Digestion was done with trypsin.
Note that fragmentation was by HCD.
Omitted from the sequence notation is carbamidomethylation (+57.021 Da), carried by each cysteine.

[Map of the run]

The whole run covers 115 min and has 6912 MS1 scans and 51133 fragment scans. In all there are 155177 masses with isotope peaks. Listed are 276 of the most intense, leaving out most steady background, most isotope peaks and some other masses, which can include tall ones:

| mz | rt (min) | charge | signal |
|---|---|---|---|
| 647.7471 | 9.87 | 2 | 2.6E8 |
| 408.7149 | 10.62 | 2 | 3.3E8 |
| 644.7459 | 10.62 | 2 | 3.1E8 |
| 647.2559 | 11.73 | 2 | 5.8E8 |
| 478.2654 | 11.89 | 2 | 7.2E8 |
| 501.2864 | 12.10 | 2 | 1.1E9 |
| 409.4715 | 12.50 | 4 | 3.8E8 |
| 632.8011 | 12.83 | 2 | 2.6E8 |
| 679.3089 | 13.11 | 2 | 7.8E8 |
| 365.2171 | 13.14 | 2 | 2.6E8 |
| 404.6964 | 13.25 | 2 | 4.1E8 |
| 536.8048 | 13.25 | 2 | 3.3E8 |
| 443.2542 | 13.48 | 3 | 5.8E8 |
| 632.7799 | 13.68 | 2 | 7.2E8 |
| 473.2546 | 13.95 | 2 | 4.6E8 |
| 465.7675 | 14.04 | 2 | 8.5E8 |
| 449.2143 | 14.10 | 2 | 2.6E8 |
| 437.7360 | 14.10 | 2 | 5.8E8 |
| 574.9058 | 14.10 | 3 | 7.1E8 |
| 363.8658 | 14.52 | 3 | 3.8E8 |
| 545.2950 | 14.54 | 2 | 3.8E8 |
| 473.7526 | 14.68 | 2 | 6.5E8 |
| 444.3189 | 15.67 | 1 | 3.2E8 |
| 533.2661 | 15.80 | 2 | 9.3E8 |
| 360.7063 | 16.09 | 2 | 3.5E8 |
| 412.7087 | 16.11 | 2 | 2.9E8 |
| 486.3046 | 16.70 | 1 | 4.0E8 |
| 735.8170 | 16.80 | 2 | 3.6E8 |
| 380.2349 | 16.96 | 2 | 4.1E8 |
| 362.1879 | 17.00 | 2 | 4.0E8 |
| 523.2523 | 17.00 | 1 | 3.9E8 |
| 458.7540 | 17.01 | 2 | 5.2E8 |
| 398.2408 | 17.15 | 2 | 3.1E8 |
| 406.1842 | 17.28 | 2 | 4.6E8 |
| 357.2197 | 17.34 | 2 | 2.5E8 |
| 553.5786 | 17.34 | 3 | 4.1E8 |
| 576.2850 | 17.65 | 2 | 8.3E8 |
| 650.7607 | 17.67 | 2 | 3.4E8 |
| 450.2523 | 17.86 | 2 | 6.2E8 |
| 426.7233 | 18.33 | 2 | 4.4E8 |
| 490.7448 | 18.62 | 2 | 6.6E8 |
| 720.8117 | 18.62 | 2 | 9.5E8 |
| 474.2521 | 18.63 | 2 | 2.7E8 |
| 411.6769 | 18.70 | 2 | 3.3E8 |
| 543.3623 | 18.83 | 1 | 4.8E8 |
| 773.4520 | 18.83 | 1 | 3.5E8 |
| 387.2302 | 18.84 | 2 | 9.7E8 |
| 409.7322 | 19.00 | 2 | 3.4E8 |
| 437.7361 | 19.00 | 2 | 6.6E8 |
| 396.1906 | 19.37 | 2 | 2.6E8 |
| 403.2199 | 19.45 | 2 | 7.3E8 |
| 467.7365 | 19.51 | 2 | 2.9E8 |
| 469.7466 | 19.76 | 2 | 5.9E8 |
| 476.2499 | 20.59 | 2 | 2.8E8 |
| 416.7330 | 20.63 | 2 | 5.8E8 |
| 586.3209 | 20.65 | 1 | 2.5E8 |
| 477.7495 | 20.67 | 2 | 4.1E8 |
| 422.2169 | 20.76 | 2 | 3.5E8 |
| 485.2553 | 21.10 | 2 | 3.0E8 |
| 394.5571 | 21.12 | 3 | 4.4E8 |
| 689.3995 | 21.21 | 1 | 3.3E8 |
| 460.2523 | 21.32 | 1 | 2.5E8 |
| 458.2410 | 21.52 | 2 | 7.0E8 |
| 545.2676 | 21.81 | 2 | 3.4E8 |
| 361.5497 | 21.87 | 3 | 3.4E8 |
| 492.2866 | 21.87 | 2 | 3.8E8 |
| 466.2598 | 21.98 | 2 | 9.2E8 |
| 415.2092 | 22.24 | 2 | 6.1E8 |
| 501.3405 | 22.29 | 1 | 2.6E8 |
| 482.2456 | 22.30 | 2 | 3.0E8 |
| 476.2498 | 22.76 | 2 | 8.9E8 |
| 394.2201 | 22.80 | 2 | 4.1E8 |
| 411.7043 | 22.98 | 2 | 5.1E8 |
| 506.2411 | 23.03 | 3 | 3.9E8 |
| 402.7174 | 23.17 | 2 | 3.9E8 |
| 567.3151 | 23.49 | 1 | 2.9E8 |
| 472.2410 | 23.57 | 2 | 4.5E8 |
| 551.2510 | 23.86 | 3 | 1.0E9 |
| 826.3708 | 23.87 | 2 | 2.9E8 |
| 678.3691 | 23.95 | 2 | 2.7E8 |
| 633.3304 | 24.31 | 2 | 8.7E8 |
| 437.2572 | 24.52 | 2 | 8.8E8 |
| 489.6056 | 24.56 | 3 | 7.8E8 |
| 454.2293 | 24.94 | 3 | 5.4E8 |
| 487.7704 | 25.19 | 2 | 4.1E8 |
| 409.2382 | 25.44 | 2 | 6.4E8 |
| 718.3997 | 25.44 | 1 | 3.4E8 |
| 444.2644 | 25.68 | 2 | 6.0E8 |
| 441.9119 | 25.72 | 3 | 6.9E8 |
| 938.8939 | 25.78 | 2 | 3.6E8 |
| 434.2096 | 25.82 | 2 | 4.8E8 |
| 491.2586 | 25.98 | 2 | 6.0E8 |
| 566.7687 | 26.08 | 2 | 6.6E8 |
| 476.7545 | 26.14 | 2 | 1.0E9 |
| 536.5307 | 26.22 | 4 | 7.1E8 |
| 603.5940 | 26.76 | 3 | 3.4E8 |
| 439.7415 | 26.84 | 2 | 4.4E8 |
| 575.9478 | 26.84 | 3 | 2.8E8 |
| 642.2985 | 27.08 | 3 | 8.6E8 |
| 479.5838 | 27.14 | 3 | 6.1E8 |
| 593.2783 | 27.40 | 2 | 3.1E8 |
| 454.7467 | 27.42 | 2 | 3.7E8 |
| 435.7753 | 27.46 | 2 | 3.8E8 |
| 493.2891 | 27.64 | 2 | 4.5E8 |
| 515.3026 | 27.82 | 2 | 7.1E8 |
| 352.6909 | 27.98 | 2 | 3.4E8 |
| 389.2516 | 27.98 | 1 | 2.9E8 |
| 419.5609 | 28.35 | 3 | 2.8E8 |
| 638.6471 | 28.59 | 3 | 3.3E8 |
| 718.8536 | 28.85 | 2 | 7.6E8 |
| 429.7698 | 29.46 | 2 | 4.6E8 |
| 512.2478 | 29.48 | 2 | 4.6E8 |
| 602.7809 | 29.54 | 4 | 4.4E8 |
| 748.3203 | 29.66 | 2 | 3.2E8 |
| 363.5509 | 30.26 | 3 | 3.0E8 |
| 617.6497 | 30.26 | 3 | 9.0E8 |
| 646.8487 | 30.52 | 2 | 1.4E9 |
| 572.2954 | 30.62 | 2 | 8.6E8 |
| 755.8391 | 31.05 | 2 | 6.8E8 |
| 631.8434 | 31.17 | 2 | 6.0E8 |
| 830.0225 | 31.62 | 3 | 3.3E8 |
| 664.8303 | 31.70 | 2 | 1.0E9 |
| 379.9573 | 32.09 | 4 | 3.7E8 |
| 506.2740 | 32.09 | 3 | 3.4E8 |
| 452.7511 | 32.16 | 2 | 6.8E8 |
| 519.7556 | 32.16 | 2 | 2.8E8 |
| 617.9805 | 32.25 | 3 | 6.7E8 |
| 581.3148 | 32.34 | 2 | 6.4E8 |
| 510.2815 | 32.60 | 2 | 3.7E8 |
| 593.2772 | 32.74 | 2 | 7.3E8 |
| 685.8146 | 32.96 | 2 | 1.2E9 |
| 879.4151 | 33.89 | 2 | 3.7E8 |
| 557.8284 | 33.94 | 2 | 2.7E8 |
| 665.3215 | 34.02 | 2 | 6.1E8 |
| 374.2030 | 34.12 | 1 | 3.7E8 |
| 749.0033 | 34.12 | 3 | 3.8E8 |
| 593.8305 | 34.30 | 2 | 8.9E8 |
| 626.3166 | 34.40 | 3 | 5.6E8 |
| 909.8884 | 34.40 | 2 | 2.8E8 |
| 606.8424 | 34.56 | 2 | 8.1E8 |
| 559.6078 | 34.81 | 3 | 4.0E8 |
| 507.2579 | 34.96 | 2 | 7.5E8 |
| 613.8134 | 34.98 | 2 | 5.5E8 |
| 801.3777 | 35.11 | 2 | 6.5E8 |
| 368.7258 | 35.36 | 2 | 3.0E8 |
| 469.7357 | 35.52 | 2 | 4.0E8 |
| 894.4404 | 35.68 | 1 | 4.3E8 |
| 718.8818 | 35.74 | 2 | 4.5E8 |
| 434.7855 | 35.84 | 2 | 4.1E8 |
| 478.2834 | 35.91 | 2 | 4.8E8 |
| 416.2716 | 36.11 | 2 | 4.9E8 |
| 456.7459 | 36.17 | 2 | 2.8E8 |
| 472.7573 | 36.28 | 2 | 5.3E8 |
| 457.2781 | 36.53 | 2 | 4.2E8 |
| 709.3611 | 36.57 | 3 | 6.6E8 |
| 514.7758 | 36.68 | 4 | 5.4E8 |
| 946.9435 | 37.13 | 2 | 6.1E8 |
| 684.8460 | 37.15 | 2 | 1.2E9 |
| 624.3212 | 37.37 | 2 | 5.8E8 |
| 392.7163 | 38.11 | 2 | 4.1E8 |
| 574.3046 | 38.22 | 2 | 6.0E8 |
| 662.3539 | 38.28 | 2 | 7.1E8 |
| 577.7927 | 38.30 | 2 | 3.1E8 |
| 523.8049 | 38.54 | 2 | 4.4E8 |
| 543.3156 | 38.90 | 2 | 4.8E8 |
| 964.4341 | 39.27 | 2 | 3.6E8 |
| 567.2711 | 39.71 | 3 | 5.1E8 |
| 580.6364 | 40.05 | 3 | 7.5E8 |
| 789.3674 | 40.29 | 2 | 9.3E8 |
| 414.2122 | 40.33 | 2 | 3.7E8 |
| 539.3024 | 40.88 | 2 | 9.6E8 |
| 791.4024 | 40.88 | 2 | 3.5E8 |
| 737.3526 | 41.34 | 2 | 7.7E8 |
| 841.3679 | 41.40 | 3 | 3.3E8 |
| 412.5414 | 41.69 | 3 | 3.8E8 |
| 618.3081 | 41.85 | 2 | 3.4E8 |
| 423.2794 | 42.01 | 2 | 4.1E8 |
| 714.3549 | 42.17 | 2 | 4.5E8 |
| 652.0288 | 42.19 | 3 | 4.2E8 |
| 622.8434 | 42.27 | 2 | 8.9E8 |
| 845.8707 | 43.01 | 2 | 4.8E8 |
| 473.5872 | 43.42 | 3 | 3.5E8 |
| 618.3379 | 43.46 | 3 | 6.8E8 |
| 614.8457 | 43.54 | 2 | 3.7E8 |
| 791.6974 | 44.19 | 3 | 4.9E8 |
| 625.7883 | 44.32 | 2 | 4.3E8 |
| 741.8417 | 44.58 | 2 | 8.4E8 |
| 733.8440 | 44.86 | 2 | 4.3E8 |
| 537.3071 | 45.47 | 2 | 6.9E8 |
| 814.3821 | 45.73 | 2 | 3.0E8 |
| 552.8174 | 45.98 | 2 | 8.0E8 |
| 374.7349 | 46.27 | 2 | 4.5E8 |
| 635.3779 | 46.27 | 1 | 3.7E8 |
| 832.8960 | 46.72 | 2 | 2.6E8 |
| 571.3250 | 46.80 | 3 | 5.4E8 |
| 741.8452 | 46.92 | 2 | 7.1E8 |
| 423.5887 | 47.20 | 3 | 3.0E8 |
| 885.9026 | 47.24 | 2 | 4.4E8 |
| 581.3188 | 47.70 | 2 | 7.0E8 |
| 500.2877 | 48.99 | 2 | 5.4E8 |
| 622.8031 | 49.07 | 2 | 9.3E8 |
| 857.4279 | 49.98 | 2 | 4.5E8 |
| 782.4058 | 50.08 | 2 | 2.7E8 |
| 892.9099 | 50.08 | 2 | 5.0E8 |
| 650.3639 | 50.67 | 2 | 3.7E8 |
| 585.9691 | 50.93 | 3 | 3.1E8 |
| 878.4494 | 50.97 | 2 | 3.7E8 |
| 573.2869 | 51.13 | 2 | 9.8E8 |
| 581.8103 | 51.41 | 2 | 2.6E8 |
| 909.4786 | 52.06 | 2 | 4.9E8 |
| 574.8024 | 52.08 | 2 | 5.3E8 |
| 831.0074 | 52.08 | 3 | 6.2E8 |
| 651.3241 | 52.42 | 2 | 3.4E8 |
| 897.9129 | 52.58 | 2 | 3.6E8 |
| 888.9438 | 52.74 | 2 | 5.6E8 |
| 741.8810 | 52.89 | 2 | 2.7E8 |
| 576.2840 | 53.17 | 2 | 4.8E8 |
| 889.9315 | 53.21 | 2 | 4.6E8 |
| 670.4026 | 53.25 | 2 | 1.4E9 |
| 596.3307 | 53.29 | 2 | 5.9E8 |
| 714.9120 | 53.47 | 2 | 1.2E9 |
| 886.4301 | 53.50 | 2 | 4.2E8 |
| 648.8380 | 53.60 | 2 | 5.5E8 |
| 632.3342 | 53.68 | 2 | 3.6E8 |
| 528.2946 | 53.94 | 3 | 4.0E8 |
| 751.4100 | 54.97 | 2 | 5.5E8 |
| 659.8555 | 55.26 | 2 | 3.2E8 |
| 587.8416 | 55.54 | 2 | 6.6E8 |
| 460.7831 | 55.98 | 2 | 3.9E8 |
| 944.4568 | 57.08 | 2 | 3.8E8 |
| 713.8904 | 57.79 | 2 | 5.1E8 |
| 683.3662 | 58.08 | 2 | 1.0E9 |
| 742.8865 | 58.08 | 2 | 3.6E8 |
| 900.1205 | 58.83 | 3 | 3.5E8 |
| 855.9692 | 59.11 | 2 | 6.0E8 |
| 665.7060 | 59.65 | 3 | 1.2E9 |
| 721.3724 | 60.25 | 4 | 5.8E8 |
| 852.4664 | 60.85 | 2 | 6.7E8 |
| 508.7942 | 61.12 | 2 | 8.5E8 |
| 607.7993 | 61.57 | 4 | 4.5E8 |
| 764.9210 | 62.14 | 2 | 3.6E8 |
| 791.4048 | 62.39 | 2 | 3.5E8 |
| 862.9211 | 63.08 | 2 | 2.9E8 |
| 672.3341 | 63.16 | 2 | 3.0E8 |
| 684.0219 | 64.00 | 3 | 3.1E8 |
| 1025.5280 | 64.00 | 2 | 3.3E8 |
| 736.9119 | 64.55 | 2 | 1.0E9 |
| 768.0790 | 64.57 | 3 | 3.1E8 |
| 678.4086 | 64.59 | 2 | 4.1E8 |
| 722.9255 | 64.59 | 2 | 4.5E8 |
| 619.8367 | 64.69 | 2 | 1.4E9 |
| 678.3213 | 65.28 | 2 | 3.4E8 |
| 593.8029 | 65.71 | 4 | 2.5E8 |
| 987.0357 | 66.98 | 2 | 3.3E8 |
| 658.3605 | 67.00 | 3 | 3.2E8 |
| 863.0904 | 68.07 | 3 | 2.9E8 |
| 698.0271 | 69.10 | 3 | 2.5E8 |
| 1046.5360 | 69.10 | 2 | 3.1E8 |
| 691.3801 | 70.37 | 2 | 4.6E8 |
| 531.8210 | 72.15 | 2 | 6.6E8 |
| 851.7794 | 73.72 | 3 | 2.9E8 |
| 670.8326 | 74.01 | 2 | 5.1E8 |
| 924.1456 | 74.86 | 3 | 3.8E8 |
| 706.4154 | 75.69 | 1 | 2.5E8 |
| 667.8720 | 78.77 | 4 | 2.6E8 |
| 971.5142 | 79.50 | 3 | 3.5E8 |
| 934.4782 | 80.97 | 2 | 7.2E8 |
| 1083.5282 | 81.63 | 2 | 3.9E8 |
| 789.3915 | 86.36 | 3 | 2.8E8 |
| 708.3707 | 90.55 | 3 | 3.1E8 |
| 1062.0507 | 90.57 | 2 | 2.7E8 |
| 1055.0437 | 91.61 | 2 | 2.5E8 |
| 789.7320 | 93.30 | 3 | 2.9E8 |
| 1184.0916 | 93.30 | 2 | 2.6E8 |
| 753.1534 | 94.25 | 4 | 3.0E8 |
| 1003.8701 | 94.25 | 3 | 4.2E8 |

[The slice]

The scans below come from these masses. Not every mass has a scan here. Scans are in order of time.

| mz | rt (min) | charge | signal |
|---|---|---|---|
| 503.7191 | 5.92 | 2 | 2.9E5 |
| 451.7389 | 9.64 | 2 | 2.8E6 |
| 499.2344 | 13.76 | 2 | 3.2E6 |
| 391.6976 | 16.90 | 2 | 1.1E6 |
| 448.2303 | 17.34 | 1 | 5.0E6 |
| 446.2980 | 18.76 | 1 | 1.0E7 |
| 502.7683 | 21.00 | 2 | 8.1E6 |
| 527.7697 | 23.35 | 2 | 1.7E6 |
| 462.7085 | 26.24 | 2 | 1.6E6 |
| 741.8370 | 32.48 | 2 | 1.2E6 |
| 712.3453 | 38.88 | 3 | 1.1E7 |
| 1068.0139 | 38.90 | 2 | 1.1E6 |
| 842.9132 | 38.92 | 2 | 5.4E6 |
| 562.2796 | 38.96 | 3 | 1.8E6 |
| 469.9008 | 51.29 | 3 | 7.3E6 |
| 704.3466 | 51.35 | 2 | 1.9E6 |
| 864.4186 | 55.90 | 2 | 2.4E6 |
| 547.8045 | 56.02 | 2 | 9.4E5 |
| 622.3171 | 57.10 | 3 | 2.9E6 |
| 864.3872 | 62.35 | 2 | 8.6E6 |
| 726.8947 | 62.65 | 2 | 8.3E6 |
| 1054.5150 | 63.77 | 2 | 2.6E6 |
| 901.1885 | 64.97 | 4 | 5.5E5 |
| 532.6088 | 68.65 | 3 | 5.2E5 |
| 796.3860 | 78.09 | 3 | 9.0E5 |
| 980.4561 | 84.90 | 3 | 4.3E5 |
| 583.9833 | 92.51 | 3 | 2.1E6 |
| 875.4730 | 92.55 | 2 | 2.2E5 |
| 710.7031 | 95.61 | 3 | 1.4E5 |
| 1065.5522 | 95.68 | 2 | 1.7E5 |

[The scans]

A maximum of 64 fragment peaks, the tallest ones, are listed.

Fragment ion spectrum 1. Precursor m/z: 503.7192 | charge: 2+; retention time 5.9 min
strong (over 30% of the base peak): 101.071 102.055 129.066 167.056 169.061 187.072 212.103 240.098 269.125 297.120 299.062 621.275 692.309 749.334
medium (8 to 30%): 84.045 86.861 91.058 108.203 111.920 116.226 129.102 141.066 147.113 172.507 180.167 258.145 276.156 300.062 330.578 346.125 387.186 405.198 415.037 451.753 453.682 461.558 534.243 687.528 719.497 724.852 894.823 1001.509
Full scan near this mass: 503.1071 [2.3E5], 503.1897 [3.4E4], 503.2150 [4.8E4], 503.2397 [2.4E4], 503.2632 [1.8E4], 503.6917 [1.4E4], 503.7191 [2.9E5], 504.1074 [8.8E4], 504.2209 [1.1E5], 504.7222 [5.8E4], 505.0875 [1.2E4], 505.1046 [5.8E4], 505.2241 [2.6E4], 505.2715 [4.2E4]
Possible peptides:
#1 EGAGASEEEK, probability 0.99
Peaks accounted for: 84.045 -> imm E-H2O | 101.071 -> int. GA-CO | 102.055 -> a1 | 129.066 -> int. GA | 129.102 -> y1-H2O | 147.113 -> y1 | 169.061 -> b2-H2O | 187.072 -> b2 | 240.098 -> b3-H2O | 258.145 -> y2-H2O | 276.156 -> y2 | 297.120 -> b4-H2O | 346.125 -> int. SEE | 387.186 -> y3-H2O | 405.198 -> y3 | 534.243 -> y4 | 621.275 -> y5 | 692.309 -> y6 | 749.334 -> y7

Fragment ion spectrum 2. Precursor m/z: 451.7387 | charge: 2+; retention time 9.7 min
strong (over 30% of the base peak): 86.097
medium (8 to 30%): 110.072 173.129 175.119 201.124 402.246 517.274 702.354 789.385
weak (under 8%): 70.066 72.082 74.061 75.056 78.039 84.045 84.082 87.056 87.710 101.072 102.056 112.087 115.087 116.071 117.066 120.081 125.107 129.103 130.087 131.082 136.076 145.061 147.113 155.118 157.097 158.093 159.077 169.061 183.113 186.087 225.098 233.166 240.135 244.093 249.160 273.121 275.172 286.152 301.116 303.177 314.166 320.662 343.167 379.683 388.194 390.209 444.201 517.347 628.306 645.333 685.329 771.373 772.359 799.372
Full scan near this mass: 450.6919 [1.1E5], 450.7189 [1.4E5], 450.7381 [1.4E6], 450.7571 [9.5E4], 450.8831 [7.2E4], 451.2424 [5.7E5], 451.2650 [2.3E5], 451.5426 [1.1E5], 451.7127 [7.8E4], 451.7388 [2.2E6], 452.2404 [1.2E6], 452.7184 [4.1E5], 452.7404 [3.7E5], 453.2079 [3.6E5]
Possible peptides:
#1 LSGQDVQR, probability 0.99
Peaks accounted for: 72.082 -> imm V | 84.045 -> imm Q-NH3 | 86.097 -> imm L/I | 101.072 -> imm Q | 112.087 -> imm R-NH3 | 117.066 -> int. SG-CO | 145.061 -> int. SG | 158.093 -> y1-NH3 | 173.129 -> a2 | 175.119 -> y1 | 183.113 -> b2-H2O | 186.087 -> int. GQ | 201.124 -> b2 | 240.135 -> b3-H2O | 244.093 -> int. QD | 273.121 -> int. SGQ | 286.152 -> y2-NH3 | 301.116 -> int. GQD | 303.177 -> y2 | 314.166 -> y5-H2O++ | 343.167 -> y6-NH3++ | 402.246 -> y3 | 517.274 -> y4 | 628.306 -> y5-NH3 | 645.333 -> y5 | 685.329 -> y6-NH3 | 702.354 -> y6 | 771.373 -> y7-H2O | 772.359 -> y7-NH3 | 789.385 -> y7

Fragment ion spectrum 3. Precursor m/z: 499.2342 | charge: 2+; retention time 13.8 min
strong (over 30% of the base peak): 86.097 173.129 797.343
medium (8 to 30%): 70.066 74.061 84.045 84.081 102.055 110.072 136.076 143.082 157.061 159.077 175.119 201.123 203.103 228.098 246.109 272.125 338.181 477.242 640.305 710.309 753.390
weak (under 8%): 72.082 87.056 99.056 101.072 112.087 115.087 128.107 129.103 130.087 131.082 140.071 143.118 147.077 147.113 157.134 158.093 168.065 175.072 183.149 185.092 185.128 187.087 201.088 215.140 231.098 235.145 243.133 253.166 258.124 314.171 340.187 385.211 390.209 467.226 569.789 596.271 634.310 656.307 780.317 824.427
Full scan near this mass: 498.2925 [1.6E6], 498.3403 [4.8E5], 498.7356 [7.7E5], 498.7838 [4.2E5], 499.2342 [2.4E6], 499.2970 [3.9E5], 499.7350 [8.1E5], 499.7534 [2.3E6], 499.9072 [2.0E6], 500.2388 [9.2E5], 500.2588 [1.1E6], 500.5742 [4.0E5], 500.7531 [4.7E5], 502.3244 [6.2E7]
Possible peptides:
#1 SLSNEEYR, probability 0.99
Peaks accounted for: 84.045 -> imm E-H2O | 86.097 -> imm L/I | 87.056 -> imm N | 102.055 -> imm E | 112.087 -> imm R-NH3 | 136.076 -> imm Y | 158.093 -> y1-NH3 | 173.129 -> a2 | 175.119 -> y1 | 201.123 -> b2 | 338.181 -> y2 | 467.226 -> y3 | 596.271 -> y4 | 710.309 -> y5 | 780.317 -> y6-NH3 | 797.343 -> y6

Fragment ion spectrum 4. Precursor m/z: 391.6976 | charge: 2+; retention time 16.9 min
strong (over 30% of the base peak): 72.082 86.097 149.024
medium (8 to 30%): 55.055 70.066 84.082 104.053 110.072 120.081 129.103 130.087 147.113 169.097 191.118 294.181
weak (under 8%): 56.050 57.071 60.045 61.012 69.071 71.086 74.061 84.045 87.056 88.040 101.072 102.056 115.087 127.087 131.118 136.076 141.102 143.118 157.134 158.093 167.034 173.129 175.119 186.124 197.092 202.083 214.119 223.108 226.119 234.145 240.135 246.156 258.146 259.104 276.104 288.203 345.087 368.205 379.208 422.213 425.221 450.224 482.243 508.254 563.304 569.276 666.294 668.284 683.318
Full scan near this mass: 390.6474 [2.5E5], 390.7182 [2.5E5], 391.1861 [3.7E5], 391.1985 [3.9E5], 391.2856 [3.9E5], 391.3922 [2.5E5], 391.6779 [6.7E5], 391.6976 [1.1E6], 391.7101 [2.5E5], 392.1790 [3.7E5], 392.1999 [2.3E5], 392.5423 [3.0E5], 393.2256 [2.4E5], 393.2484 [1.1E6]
Possible peptides:
#1 VNSGMFK, probability 0.99
Peaks accounted for: 60.045 -> imm S | 72.082 -> imm V | 84.082 -> imm K-NH3 | 87.056 -> imm N | 104.053 -> imm M | 120.081 -> imm F | 129.103 -> y1-H2O | 130.087 -> y1-NH3 | 147.113 -> y1 | 186.124 -> a2 | 197.092 -> b2-NH3 | 214.119 -> b2 | 259.104 -> int. NSG | 276.104 -> int. SGM | 294.181 -> y2 | 425.221 -> y3 | 482.243 -> y4 | 569.276 -> y5 | 666.294 -> y6-NH3 | 683.318 -> y6

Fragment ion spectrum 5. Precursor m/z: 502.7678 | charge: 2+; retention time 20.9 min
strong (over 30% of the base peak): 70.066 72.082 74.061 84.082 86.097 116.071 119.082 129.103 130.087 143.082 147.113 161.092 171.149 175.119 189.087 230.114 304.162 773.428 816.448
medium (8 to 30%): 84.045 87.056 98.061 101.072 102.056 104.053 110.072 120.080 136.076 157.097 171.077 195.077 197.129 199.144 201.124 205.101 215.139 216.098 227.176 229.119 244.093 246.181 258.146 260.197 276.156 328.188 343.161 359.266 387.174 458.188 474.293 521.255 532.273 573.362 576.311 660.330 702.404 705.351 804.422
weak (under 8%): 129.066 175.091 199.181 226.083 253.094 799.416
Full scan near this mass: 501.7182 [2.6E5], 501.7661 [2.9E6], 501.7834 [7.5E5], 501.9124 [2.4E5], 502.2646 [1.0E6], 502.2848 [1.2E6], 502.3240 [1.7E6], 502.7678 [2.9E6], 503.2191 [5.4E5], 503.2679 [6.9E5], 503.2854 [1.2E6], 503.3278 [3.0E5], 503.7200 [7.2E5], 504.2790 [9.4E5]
Possible peptides:
#1 STNEVDLVK, probability 0.99
Peaks accounted for: 72.082 -> imm V | 74.061 -> imm T | 84.045 -> imm E-H2O | 84.082 -> imm K-NH3 | 86.097 -> imm L/I | 87.056 -> imm N | 102.056 -> imm E | 129.103 -> y1-H2O | 130.087 -> y1-NH3 | 147.113 -> y1 | 161.092 -> a2 | 171.077 -> b2-H2O | 189.087 -> b2 | 246.181 -> y2 | 328.188 -> int. VDL | 343.161 -> int. NEV | 359.266 -> y3 | 458.188 -> int. NEVD | 474.293 -> y4 | 573.362 -> y5 | 702.404 -> y6 | 799.416 -> y7-NH3 | 816.448 -> y7

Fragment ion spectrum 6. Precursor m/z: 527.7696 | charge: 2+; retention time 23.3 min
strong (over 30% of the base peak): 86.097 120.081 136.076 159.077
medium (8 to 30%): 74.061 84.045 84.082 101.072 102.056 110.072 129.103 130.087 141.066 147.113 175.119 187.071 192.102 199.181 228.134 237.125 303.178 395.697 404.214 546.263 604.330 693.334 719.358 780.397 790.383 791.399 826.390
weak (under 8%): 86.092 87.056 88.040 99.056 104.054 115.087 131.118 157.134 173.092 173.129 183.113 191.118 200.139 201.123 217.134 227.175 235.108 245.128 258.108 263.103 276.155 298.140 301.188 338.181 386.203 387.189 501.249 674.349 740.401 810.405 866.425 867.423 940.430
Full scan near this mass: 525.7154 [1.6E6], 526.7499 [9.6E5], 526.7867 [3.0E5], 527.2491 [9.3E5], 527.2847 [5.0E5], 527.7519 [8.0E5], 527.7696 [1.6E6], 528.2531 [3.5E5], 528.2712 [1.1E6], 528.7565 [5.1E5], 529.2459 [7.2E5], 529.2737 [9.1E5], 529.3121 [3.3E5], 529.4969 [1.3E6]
Possible peptides: not identified

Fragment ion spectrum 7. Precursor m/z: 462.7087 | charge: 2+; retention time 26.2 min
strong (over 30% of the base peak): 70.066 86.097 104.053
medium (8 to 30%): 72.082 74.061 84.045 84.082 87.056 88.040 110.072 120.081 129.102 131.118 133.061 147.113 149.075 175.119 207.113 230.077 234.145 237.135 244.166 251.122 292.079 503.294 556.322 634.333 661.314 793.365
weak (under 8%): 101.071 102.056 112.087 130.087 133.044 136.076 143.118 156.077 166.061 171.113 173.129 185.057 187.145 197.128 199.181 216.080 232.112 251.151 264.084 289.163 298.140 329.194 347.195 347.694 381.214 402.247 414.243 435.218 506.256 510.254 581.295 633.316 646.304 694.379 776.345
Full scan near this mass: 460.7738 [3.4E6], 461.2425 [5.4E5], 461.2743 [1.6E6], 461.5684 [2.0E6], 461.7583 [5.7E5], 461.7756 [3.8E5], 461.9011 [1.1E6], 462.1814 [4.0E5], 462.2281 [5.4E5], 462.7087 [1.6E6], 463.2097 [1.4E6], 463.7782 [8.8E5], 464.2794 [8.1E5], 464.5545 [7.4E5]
Possible peptides:
#1 MFRPEMN, probability 0.80
Peaks accounted for: 70.066 -> imm P | 84.045 -> imm E-H2O | 87.056 -> imm N | 102.056 -> imm E | 104.053 -> imm M | 112.087 -> imm R-NH3 | 120.081 -> imm F | 133.061 -> y1 | 251.122 -> a2 | 435.218 -> b3 | 633.316 -> a5 | 646.304 -> y5 | 661.314 -> b5 | 776.345 -> y6-NH3 | 793.365 -> y6

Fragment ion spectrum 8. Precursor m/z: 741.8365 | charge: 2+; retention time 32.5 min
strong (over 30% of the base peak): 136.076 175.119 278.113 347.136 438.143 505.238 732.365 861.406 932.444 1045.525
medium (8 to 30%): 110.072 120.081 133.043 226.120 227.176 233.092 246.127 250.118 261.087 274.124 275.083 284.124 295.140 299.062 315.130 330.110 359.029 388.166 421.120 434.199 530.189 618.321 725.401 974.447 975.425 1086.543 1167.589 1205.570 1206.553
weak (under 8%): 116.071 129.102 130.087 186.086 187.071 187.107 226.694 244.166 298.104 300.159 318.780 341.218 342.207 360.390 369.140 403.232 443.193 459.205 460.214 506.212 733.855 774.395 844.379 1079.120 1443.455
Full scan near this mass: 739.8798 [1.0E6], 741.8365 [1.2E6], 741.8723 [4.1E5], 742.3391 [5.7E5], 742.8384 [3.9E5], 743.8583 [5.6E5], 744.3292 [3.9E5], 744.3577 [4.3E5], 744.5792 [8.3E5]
Possible peptides:
#1 YNCLAENIAGSDR, probability 0.99
Peaks accounted for: 133.043 -> imm C(cam) | 136.076 -> imm Y | 175.119 -> y1 | 246.127 -> int. CL-CO | 250.118 -> a2 | 261.087 -> b2-NH3 | 274.124 -> int. CL | 275.083 -> int. NC | 278.113 -> b2 | 315.130 -> int. AEN | 388.166 -> int. NCL | 421.120 -> b3-NH3 | 434.199 -> y4 | 438.143 -> b3 | 459.205 -> int. NCLA | 505.238 -> y5 | 618.321 -> y6 | 732.365 -> y7 | 844.379 -> y8-NH3 | 861.406 -> y8 | 932.444 -> y9 | 1045.525 -> y10 | 1205.570 -> y11

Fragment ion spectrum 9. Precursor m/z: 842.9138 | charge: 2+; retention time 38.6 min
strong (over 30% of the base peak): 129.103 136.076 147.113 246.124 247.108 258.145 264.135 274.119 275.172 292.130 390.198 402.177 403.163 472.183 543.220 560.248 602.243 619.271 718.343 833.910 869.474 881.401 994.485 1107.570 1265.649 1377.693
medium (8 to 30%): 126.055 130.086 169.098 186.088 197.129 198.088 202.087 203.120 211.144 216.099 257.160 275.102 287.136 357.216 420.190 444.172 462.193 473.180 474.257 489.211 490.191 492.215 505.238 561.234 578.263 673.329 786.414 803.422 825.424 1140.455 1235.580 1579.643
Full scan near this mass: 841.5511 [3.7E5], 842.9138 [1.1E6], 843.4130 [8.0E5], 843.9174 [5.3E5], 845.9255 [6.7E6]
Possible peptides:
#1 QYQSAILYVNDDQK, probability 0.99
Peaks accounted for: 129.103 -> y1-H2O | 130.086 -> y1-NH3 | 136.076 -> imm Y | 147.113 -> y1 | 198.088 -> int. QS-H2O | 216.099 -> int. QS | 257.160 -> y2-H2O | 258.145 -> y2-NH3 | 264.135 -> a2 | 274.119 -> b2-H2O | 275.102 -> b2-NH3 | 275.172 -> y2 | 287.136 -> int. QSA | 292.130 -> b2 | 390.198 -> y3 | 402.177 -> b3-H2O | 403.163 -> b3-NH3 | 420.190 -> b3 | 444.172 -> int. VNDD | 489.211 -> b4-H2O | 490.191 -> b4-NH3 | 560.248 -> b5-H2O | 561.234 -> b5-NH3 | 578.263 -> b5 | 602.243 -> y5-NH3 | 619.271 -> y5 | 673.329 -> b6-H2O | 718.343 -> y6 | 786.414 -> b7-H2O | 833.910 -> prec-H2O++ | 881.401 -> y7 | 994.485 -> y8 | 1107.570 -> y9 | 1265.649 -> y11

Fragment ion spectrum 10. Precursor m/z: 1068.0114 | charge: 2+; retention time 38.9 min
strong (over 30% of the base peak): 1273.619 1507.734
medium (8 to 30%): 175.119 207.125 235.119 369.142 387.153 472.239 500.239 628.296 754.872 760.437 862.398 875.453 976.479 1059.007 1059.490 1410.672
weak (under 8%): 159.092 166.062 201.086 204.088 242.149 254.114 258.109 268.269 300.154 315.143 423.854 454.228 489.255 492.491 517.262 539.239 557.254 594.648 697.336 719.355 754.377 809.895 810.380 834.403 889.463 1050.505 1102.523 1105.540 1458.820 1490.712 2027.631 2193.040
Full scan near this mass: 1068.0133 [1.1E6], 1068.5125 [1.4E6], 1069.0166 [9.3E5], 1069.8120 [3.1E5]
Possible peptides:
#1 EAADLQPHPAESGITEQWR, probability 0.99
Peaks accounted for: 159.092 -> imm W | 175.119 -> y1 | 201.086 -> b2 | 207.125 -> int. PH-CO | 235.119 -> int. PH | 242.149 -> int. LQ | 254.114 -> b3-H2O | 258.109 -> int. EQ | 300.154 -> int. ADL | 369.142 -> b4-H2O | 387.153 -> b4 | 454.228 -> int. DLQP | 472.239 -> y3-NH3 | 489.255 -> y3 | 500.239 -> b5 | 628.296 -> b6 | 697.336 -> y12-NH3++ | 719.355 -> y5 | 754.377 -> y13++ | 809.895 -> y14-NH3++ | 862.398 -> b8 | 889.463 -> y7 | 976.479 -> y8 | 1059.007 -> prec-H2O++ | 1059.490 -> prec-NH3++ | 1105.540 -> y9 | 1273.619 -> y11 | 1410.672 -> y12 | 1490.712 -> y13-NH3 | 1507.734 -> y13

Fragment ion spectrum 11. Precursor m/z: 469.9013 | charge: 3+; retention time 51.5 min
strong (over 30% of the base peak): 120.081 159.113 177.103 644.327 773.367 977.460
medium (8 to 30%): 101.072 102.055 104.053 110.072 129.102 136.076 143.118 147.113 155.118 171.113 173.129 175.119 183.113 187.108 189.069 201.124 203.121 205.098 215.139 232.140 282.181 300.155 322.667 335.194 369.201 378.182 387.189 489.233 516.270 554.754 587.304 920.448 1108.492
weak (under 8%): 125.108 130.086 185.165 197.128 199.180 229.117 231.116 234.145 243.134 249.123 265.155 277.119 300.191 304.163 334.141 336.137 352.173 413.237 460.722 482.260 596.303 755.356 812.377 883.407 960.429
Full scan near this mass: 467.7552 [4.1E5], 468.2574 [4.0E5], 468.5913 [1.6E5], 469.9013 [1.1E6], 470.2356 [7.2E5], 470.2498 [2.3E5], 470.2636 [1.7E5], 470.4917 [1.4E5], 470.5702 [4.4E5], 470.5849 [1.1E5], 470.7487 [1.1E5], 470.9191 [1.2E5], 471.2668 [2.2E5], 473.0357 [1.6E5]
Possible peptides:
#1 LSVMGFEGAFHGR, probability 0.99
Peaks accounted for: 102.055 -> imm E | 104.053 -> imm M | 110.072 -> imm H | 120.081 -> imm F | 159.113 -> int. SV-CO | 173.129 -> a2 | 175.119 -> y1 | 177.103 -> int. GF-CO | 183.113 -> b2-H2O | 187.108 -> int. SV | 189.069 -> int. MG | 201.124 -> b2 | 203.121 -> int. VM-CO | 205.098 -> int. GF | 231.116 -> int. VM | 232.140 -> y2 | 249.123 -> int. FE-CO | 277.119 -> int. FE | 282.181 -> b3-H2O | 300.191 -> b3 | 322.667 -> y6++ | 334.141 -> int. GFE | 336.137 -> int. MGF | 352.173 -> y3-NH3 | 369.201 -> y3 | 378.182 -> y7-H2O++ | 387.189 -> y7++ | 460.722 -> y8++ | 489.233 -> y9++ | 516.270 -> y4 | 554.754 -> y10++ | 587.304 -> y5 | 644.327 -> y6 | 755.356 -> y7-H2O | 773.367 -> y7 | 960.429 -> y9-NH3 | 977.460 -> y9 | 1108.492 -> y10

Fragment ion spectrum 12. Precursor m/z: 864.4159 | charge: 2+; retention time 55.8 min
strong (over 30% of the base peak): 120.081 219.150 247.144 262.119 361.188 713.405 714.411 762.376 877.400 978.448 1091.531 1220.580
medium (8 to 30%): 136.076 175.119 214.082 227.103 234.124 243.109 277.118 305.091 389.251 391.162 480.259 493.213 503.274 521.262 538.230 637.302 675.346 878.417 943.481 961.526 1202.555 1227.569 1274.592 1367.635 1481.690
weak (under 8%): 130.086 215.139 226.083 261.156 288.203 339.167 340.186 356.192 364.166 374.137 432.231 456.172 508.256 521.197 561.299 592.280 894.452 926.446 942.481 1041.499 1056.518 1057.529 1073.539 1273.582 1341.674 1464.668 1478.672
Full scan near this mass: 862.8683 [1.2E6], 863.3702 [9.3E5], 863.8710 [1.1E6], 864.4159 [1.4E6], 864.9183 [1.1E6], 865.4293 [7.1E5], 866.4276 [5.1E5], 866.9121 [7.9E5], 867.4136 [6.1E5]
Possible peptides:
#1 VFNFEITDSNGDTIR, probability 0.99
Peaks accounted for: 120.081 -> imm F | 175.119 -> y1 | 215.139 -> int. IT | 219.150 -> a2 | 234.124 -> int. FN-CO | 247.144 -> b2 | 262.119 -> int. FN | 277.118 -> int. FE | 288.203 -> y2 | 361.188 -> b3 | 389.251 -> y3 | 391.162 -> int. NFE | 480.259 -> a4 | 508.256 -> b4 | 538.230 -> int. FNFE | 561.299 -> y5 | 637.302 -> b5 | 675.346 -> y6 | 762.376 -> y7 | 877.400 -> y8 | 978.448 -> y9 | 1091.531 -> y10 | 1202.555 -> y11-H2O | 1220.580 -> y11 | 1367.635 -> y12 | 1464.668 -> y13-NH3 | 1481.690 -> y13
Looks chimeric with: SCGFGCNGGDPLAAWR, 2+, precursor 862.87. Ions: 305.091 -> b3 | 503.274 -> y4 | 713.405 -> y6 | 942.481 -> y9 | 1056.518 -> y10 | 1273.582 -> y12

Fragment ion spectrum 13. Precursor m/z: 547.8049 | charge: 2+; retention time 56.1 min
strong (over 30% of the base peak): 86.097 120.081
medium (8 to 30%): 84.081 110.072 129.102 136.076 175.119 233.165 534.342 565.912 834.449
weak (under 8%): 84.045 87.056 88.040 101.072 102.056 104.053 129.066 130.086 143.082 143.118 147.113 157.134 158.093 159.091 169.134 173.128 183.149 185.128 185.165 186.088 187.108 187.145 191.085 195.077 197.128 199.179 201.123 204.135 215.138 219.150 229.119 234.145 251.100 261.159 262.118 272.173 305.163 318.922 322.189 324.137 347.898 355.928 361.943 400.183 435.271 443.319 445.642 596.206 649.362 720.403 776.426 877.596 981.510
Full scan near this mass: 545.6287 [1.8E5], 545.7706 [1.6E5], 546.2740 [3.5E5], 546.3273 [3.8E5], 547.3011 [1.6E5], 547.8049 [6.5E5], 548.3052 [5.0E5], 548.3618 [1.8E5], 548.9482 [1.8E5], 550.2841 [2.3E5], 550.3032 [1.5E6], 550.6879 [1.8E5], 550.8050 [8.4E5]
Possible peptides:
#1 IFNADVIFR, probability 0.99
Peaks accounted for: 86.097 -> imm L/I | 87.056 -> imm N | 88.040 -> imm D | 120.081 -> imm F | 158.093 -> y1-NH3 | 175.119 -> y1 | 186.088 -> int. NA | 233.165 -> a2 | 261.159 -> b2 | 262.118 -> int. FN | 305.163 -> y2-NH3 | 322.189 -> y2 | 400.183 -> int. NADV | 435.271 -> y3 | 534.342 -> y4 | 649.362 -> y5 | 720.403 -> y6 | 834.449 -> y7 | 981.510 -> y8

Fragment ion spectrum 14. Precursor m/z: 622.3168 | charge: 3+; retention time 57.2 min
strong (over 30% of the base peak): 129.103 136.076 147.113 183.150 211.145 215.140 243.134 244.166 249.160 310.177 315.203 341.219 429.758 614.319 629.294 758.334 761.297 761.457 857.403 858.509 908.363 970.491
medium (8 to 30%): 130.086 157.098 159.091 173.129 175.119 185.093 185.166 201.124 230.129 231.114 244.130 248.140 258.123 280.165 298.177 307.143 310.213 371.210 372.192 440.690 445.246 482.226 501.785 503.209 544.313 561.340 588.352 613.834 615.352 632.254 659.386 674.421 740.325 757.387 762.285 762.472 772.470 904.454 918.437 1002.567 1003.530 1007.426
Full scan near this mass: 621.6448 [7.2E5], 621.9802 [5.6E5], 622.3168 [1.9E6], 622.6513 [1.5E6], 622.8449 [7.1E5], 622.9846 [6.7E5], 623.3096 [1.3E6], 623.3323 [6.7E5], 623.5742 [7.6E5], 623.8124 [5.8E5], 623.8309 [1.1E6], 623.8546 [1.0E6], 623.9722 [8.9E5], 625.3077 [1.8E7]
Possible peptides:
#1 GSDDKEEFVPSLFVAPK, probability 0.99
Peaks accounted for: 129.103 -> y1-H2O | 130.086 -> y1-NH3 | 147.113 -> y1 | 244.166 -> y2 | 298.177 -> y3-NH3 | 315.203 -> y3 | 429.758 -> y8++ | 445.246 -> int. PSLF | 503.209 -> b5 | 544.313 -> y5-NH3 | 561.340 -> y5 | 615.352 -> int. PSLFVA | 632.254 -> b6 | 674.421 -> y6 | 761.297 -> b7 | 761.457 -> y7 | 858.509 -> y8 | 904.454 -> y16++ | 908.363 -> b8 | 1007.426 -> b9

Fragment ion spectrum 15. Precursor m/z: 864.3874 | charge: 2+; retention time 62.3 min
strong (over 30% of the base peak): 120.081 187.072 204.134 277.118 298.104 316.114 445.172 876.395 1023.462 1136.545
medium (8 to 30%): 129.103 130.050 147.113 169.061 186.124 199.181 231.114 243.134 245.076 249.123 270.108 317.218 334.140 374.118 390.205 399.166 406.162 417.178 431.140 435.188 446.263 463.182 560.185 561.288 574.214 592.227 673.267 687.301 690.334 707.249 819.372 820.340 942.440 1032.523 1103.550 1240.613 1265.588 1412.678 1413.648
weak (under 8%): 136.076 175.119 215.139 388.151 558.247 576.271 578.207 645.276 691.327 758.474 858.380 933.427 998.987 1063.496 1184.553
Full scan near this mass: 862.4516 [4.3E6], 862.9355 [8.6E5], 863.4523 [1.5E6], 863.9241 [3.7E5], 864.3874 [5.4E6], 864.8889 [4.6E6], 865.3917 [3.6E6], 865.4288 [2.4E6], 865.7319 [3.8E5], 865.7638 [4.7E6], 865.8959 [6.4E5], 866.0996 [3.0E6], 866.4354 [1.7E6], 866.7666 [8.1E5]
Possible peptides:
#1 EGEFELFGEEDEIGK, probability 0.99
Peaks accounted for: 120.081 -> imm F | 129.103 -> y1-H2O | 147.113 -> y1 | 169.061 -> b2-H2O | 186.124 -> y2-H2O | 187.072 -> b2 | 204.134 -> y2 | 215.139 -> int. EL-CO | 243.134 -> int. EL | 245.076 -> int. ED | 249.123 -> int. EF-CO | 277.118 -> int. EF | 298.104 -> b3-H2O | 316.114 -> b3 | 317.218 -> y3 | 334.140 -> int. GEF | 374.118 -> int. EED | 388.151 -> int. EFE-H2O | 390.205 -> int. FEL | 406.162 -> int. EFE | 431.140 -> int. GEED | 435.188 -> a4 | 445.172 -> b4-H2O | 446.263 -> y4 | 463.182 -> b4 | 561.288 -> y5 | 574.214 -> b5-H2O | 592.227 -> b5 | 687.301 -> b6-H2O | 690.334 -> y6 | 819.372 -> y7 | 858.380 -> y8-H2O | 876.395 -> y8 | 1023.462 -> y9 | 1136.545 -> y10 | 1265.588 -> y11

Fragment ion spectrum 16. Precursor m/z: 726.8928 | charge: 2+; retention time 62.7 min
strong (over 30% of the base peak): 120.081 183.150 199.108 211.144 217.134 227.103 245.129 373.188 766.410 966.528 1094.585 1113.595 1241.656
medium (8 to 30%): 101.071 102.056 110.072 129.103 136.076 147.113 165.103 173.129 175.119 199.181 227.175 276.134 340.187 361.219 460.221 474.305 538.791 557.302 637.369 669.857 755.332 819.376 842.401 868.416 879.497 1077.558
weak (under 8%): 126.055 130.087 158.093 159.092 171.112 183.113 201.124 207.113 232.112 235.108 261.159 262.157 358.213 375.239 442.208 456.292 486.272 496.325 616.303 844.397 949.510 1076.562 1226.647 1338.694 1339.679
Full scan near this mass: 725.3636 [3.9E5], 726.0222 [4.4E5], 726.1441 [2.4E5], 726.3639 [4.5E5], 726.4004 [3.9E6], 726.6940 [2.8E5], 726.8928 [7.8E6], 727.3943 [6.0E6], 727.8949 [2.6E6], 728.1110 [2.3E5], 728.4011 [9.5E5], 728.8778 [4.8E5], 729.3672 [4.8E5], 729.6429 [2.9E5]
Possible peptides:
#1 PELPEDLYHLVK, probability 0.25
Peaks accounted for: 102.056 -> imm E | 110.072 -> imm H | 129.103 -> y1-H2O | 130.087 -> y1-NH3 | 136.076 -> imm Y | 147.113 -> y1 | 199.108 -> a2 | 227.103 -> b2 | 340.187 -> b3 | 496.325 -> y4 | 557.302 -> y9++ | 669.857 -> y11-NH3++ | 755.332 -> int. PEDLYH | 1113.595 -> y9 | 1338.694 -> y11-NH3

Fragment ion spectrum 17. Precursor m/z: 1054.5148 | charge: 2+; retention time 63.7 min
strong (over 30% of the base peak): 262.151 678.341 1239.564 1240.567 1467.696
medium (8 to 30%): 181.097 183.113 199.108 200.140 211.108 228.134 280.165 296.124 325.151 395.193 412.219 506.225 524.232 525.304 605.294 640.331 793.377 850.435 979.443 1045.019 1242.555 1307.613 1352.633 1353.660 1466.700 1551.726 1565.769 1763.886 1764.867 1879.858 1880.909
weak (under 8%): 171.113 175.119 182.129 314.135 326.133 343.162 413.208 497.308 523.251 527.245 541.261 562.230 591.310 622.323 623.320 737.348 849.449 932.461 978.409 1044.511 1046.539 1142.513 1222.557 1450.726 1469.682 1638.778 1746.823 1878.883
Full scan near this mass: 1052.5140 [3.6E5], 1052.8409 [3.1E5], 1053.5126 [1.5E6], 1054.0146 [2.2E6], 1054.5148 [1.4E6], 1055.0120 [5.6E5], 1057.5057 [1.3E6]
Possible peptides:
#1 VEQLSPFPYDLVQQECR, probability 0.85
Peaks accounted for: 175.119 -> y1 | 211.108 -> b2-H2O | 932.461 -> y7 | 1044.511 -> b9-NH3 | 1307.613 -> y10 | 1551.726 -> y12

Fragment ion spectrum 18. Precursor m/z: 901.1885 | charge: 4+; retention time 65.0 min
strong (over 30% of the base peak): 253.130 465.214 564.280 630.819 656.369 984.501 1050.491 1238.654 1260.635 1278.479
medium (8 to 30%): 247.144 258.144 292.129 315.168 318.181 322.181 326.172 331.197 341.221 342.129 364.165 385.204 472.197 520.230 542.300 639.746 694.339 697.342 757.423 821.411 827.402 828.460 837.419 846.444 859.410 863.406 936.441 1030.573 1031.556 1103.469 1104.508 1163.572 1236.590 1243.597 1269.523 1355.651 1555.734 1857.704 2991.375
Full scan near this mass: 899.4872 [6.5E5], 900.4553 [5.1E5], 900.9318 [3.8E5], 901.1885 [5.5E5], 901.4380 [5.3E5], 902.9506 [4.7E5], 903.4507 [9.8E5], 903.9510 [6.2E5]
Possible peptides:
#1 LNISNVQSNLTYNDIETEYQPIDNGSIVTCGK picked at isotope +2, probability 0.80
Peaks accounted for: 258.144 -> int. GSI | 315.168 -> int. NIS | 326.172 -> int. PID | 341.221 -> b3 | 364.165 -> y3 | 465.214 -> y4 | 542.300 -> b5 | 564.280 -> y5 | 630.819 -> y12++ | 821.411 -> y8 | 1050.491 -> y10 | 1163.572 -> y11 | 1243.597 -> y12-NH3 | 1260.635 -> y12

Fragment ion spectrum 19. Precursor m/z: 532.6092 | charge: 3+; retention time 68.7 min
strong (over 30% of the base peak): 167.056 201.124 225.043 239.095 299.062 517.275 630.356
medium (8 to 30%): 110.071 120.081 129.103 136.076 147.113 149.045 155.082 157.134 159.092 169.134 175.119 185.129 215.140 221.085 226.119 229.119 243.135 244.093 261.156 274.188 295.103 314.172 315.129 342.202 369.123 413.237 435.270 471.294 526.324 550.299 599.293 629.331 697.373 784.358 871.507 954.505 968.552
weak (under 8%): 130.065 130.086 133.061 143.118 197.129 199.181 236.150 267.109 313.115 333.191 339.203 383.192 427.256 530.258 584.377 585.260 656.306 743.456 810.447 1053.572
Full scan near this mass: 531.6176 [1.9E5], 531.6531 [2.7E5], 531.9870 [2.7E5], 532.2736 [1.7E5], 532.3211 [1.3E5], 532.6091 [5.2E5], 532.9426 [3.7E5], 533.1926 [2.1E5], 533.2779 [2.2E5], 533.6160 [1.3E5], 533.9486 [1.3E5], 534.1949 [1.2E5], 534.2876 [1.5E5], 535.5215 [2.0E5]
Possible peptides:
#1 DLDQAVELIHEWK, probability 0.99
Peaks accounted for: 110.071 -> imm H | 129.103 -> y1-H2O | 130.086 -> y1-NH3 | 147.113 -> y1 | 159.092 -> imm W | 201.124 -> a2 | 229.119 -> b2 | 333.191 -> y2 | 413.237 -> y6++ | 599.293 -> y4 | 954.505 -> y7 | 1053.572 -> y8
Looks chimeric with: LALEVVPGAIINEVR, 3+, precursor 531.65. Ions: 175.119 -> y1 | 185.129 -> b2 | 274.188 -> y2 | 427.256 -> b4 | 517.275 -> y4 | 526.324 -> b5 | 630.356 -> y5 | 968.552 -> y9

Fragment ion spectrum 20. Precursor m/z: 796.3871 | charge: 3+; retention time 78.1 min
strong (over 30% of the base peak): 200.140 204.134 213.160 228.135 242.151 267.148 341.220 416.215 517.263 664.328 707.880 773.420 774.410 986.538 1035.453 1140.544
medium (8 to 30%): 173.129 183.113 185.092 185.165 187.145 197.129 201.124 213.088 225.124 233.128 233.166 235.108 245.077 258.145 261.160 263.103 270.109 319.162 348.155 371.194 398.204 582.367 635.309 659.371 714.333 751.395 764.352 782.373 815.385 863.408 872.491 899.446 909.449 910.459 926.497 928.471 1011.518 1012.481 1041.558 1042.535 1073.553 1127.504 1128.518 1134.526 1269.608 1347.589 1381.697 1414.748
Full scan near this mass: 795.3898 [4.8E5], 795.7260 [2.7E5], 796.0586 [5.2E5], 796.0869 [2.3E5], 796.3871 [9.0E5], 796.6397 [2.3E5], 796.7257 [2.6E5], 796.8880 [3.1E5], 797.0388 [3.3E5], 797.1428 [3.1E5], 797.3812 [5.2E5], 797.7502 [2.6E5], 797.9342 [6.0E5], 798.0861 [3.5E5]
Possible peptides:
#1 NLIQITN[Deamidated]ELGYDGGSFFTPDGK, probability 0.60
#2 NLIQITNELGYDGGSFFTPDGK picked at isotope +1, probability 0.30
Fragments explained for the first candidate: 200.140 -> a2 | 204.134 -> y2 | 228.135 -> b2 | 270.109 -> int. PDG | 319.162 -> y3 | 341.220 -> b3 | 398.204 -> y4-H2O | 416.215 -> y4 | 517.263 -> y5 | 582.367 -> b5 | 664.328 -> y6 | 910.459 -> b8-NH3 | 1012.481 -> y10 | 1127.504 -> y11 | 1347.589 -> y13

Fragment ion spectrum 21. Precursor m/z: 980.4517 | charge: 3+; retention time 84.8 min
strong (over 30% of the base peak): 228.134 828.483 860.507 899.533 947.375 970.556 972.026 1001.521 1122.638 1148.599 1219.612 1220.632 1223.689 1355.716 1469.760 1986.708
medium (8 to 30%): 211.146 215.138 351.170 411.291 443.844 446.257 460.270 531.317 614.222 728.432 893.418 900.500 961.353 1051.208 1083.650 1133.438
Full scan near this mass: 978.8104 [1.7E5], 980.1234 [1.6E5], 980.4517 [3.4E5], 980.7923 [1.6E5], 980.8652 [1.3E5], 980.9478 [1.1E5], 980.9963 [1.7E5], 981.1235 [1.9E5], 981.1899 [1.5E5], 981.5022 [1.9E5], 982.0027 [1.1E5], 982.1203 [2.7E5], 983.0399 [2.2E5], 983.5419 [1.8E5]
Possible peptides: unknown
Seems to contain ions of: IGGTYDMTYVTLDILSAK, 2+, precursor 981.00. Ions: 228.134 -> b3 | 860.507 -> y8 | 1122.638 -> y10 | 1223.689 -> y11 | 1469.760 -> y13

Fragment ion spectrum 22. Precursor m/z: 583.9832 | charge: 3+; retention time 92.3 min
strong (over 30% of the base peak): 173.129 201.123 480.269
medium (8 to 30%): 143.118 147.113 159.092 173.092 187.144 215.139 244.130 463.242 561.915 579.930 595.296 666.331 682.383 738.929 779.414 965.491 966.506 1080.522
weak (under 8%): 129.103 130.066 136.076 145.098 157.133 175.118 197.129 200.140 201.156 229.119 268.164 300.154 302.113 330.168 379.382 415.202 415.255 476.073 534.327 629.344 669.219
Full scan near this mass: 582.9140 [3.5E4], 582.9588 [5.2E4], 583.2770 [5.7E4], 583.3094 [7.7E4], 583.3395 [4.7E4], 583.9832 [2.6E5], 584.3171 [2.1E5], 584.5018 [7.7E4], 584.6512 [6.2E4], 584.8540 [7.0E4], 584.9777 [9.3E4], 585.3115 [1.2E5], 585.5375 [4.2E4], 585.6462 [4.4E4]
Possible peptides:
#1 SLLTAALDWLADPHAR, probability 0.99
Peaks accounted for: 145.098 -> int. TA-CO | 159.092 -> imm W | 173.092 -> int. TA | 173.129 -> a2 | 175.118 -> y1 | 187.144 -> int. LT-CO | 197.129 -> int. LT-H2O | 201.123 -> b2 | 215.139 -> int. LT | 229.119 -> int. LD | 244.130 -> int. TAA | 300.154 -> int. ALD | 302.113 -> int. DW | 415.255 -> b4 | 463.242 -> y4-NH3 | 480.269 -> y4 | 595.296 -> y5 | 666.331 -> y6 | 779.414 -> y7 | 965.491 -> y8 | 1080.522 -> y9

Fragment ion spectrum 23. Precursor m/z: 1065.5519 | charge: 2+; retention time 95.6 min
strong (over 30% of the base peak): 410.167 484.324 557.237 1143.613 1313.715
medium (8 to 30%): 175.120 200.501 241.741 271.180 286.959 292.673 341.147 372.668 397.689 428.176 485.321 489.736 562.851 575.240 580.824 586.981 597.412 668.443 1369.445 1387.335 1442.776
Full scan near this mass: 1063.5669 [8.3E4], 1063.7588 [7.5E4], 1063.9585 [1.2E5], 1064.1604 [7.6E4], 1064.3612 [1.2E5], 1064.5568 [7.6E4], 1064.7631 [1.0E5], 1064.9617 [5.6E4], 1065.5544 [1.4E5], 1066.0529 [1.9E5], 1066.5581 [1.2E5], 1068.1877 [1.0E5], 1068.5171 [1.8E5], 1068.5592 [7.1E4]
Possible peptides:
#1 [Gln->pyro-Glu]-QTQSFLEGIESQMALPVLR, probability 0.99
Peaks accounted for: 175.120 -> y1 | 271.180 -> y2-NH3 | 341.147 -> b3 | 410.167 -> b4-H2O | 428.176 -> b4 | 484.324 -> y4 | 557.237 -> b5-H2O | 575.240 -> b5 | 597.412 -> y5 | 668.443 -> y6 | 1143.613 -> y10 | 1313.715 -> y12 | 1442.776 -> y13

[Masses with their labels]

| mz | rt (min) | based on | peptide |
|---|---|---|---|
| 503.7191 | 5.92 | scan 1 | EGAGASEEEK |
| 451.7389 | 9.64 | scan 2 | LSGQDVQR |
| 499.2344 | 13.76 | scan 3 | SLSNEEYR |
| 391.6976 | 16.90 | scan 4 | VNSGMFK |
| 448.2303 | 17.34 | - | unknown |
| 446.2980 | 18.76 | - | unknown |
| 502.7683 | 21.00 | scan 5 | STNEVDLVK |
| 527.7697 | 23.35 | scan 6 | unknown |
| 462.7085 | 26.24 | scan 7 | MFRPEMN (uncertain) |
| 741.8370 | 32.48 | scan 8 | YNCLAENIAGSDR |
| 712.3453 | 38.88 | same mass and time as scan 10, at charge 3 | EAADLQPHPAESGITEQWR |
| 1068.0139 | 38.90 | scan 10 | EAADLQPHPAESGITEQWR |
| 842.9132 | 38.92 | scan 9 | QYQSAILYVNDDQK |
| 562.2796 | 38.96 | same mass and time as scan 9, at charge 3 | QYQSAILYVNDDQK |
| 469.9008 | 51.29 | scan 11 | LSVMGFEGAFHGR |
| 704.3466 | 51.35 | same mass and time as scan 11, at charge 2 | LSVMGFEGAFHGR |
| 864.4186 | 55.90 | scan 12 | VFNFEITDSNGDTIR |
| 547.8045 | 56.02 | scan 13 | IFNADVIFR |
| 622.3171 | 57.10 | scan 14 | GSDDKEEFVPSLFVAPK |
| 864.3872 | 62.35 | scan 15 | EGEFELFGEEDEIGK |
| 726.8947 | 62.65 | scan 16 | PELPEDLYHLVK (only a guess) |
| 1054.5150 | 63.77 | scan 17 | VEQLSPFPYDLVQQECR |
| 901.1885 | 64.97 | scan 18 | LNISNVQSNLTYNDIETEYQPIDNGSIVTCGK picked at isotope +2 (uncertain) |
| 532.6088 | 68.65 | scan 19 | DLDQAVELIHEWK |
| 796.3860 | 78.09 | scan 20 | NLIQITN[Deamidated]ELGYDGGSFFTPDGK (uncertain) |
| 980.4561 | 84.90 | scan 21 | unknown |
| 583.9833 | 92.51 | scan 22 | SLLTAALDWLADPHAR |
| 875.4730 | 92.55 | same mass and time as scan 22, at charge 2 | SLLTAALDWLADPHAR |
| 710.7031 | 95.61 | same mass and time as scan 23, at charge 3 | [Gln->pyro-Glu]-QTQSFLEGIESQMALPVLR |
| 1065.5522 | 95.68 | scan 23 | [Gln->pyro-Glu]-QTQSFLEGIESQMALPVLR |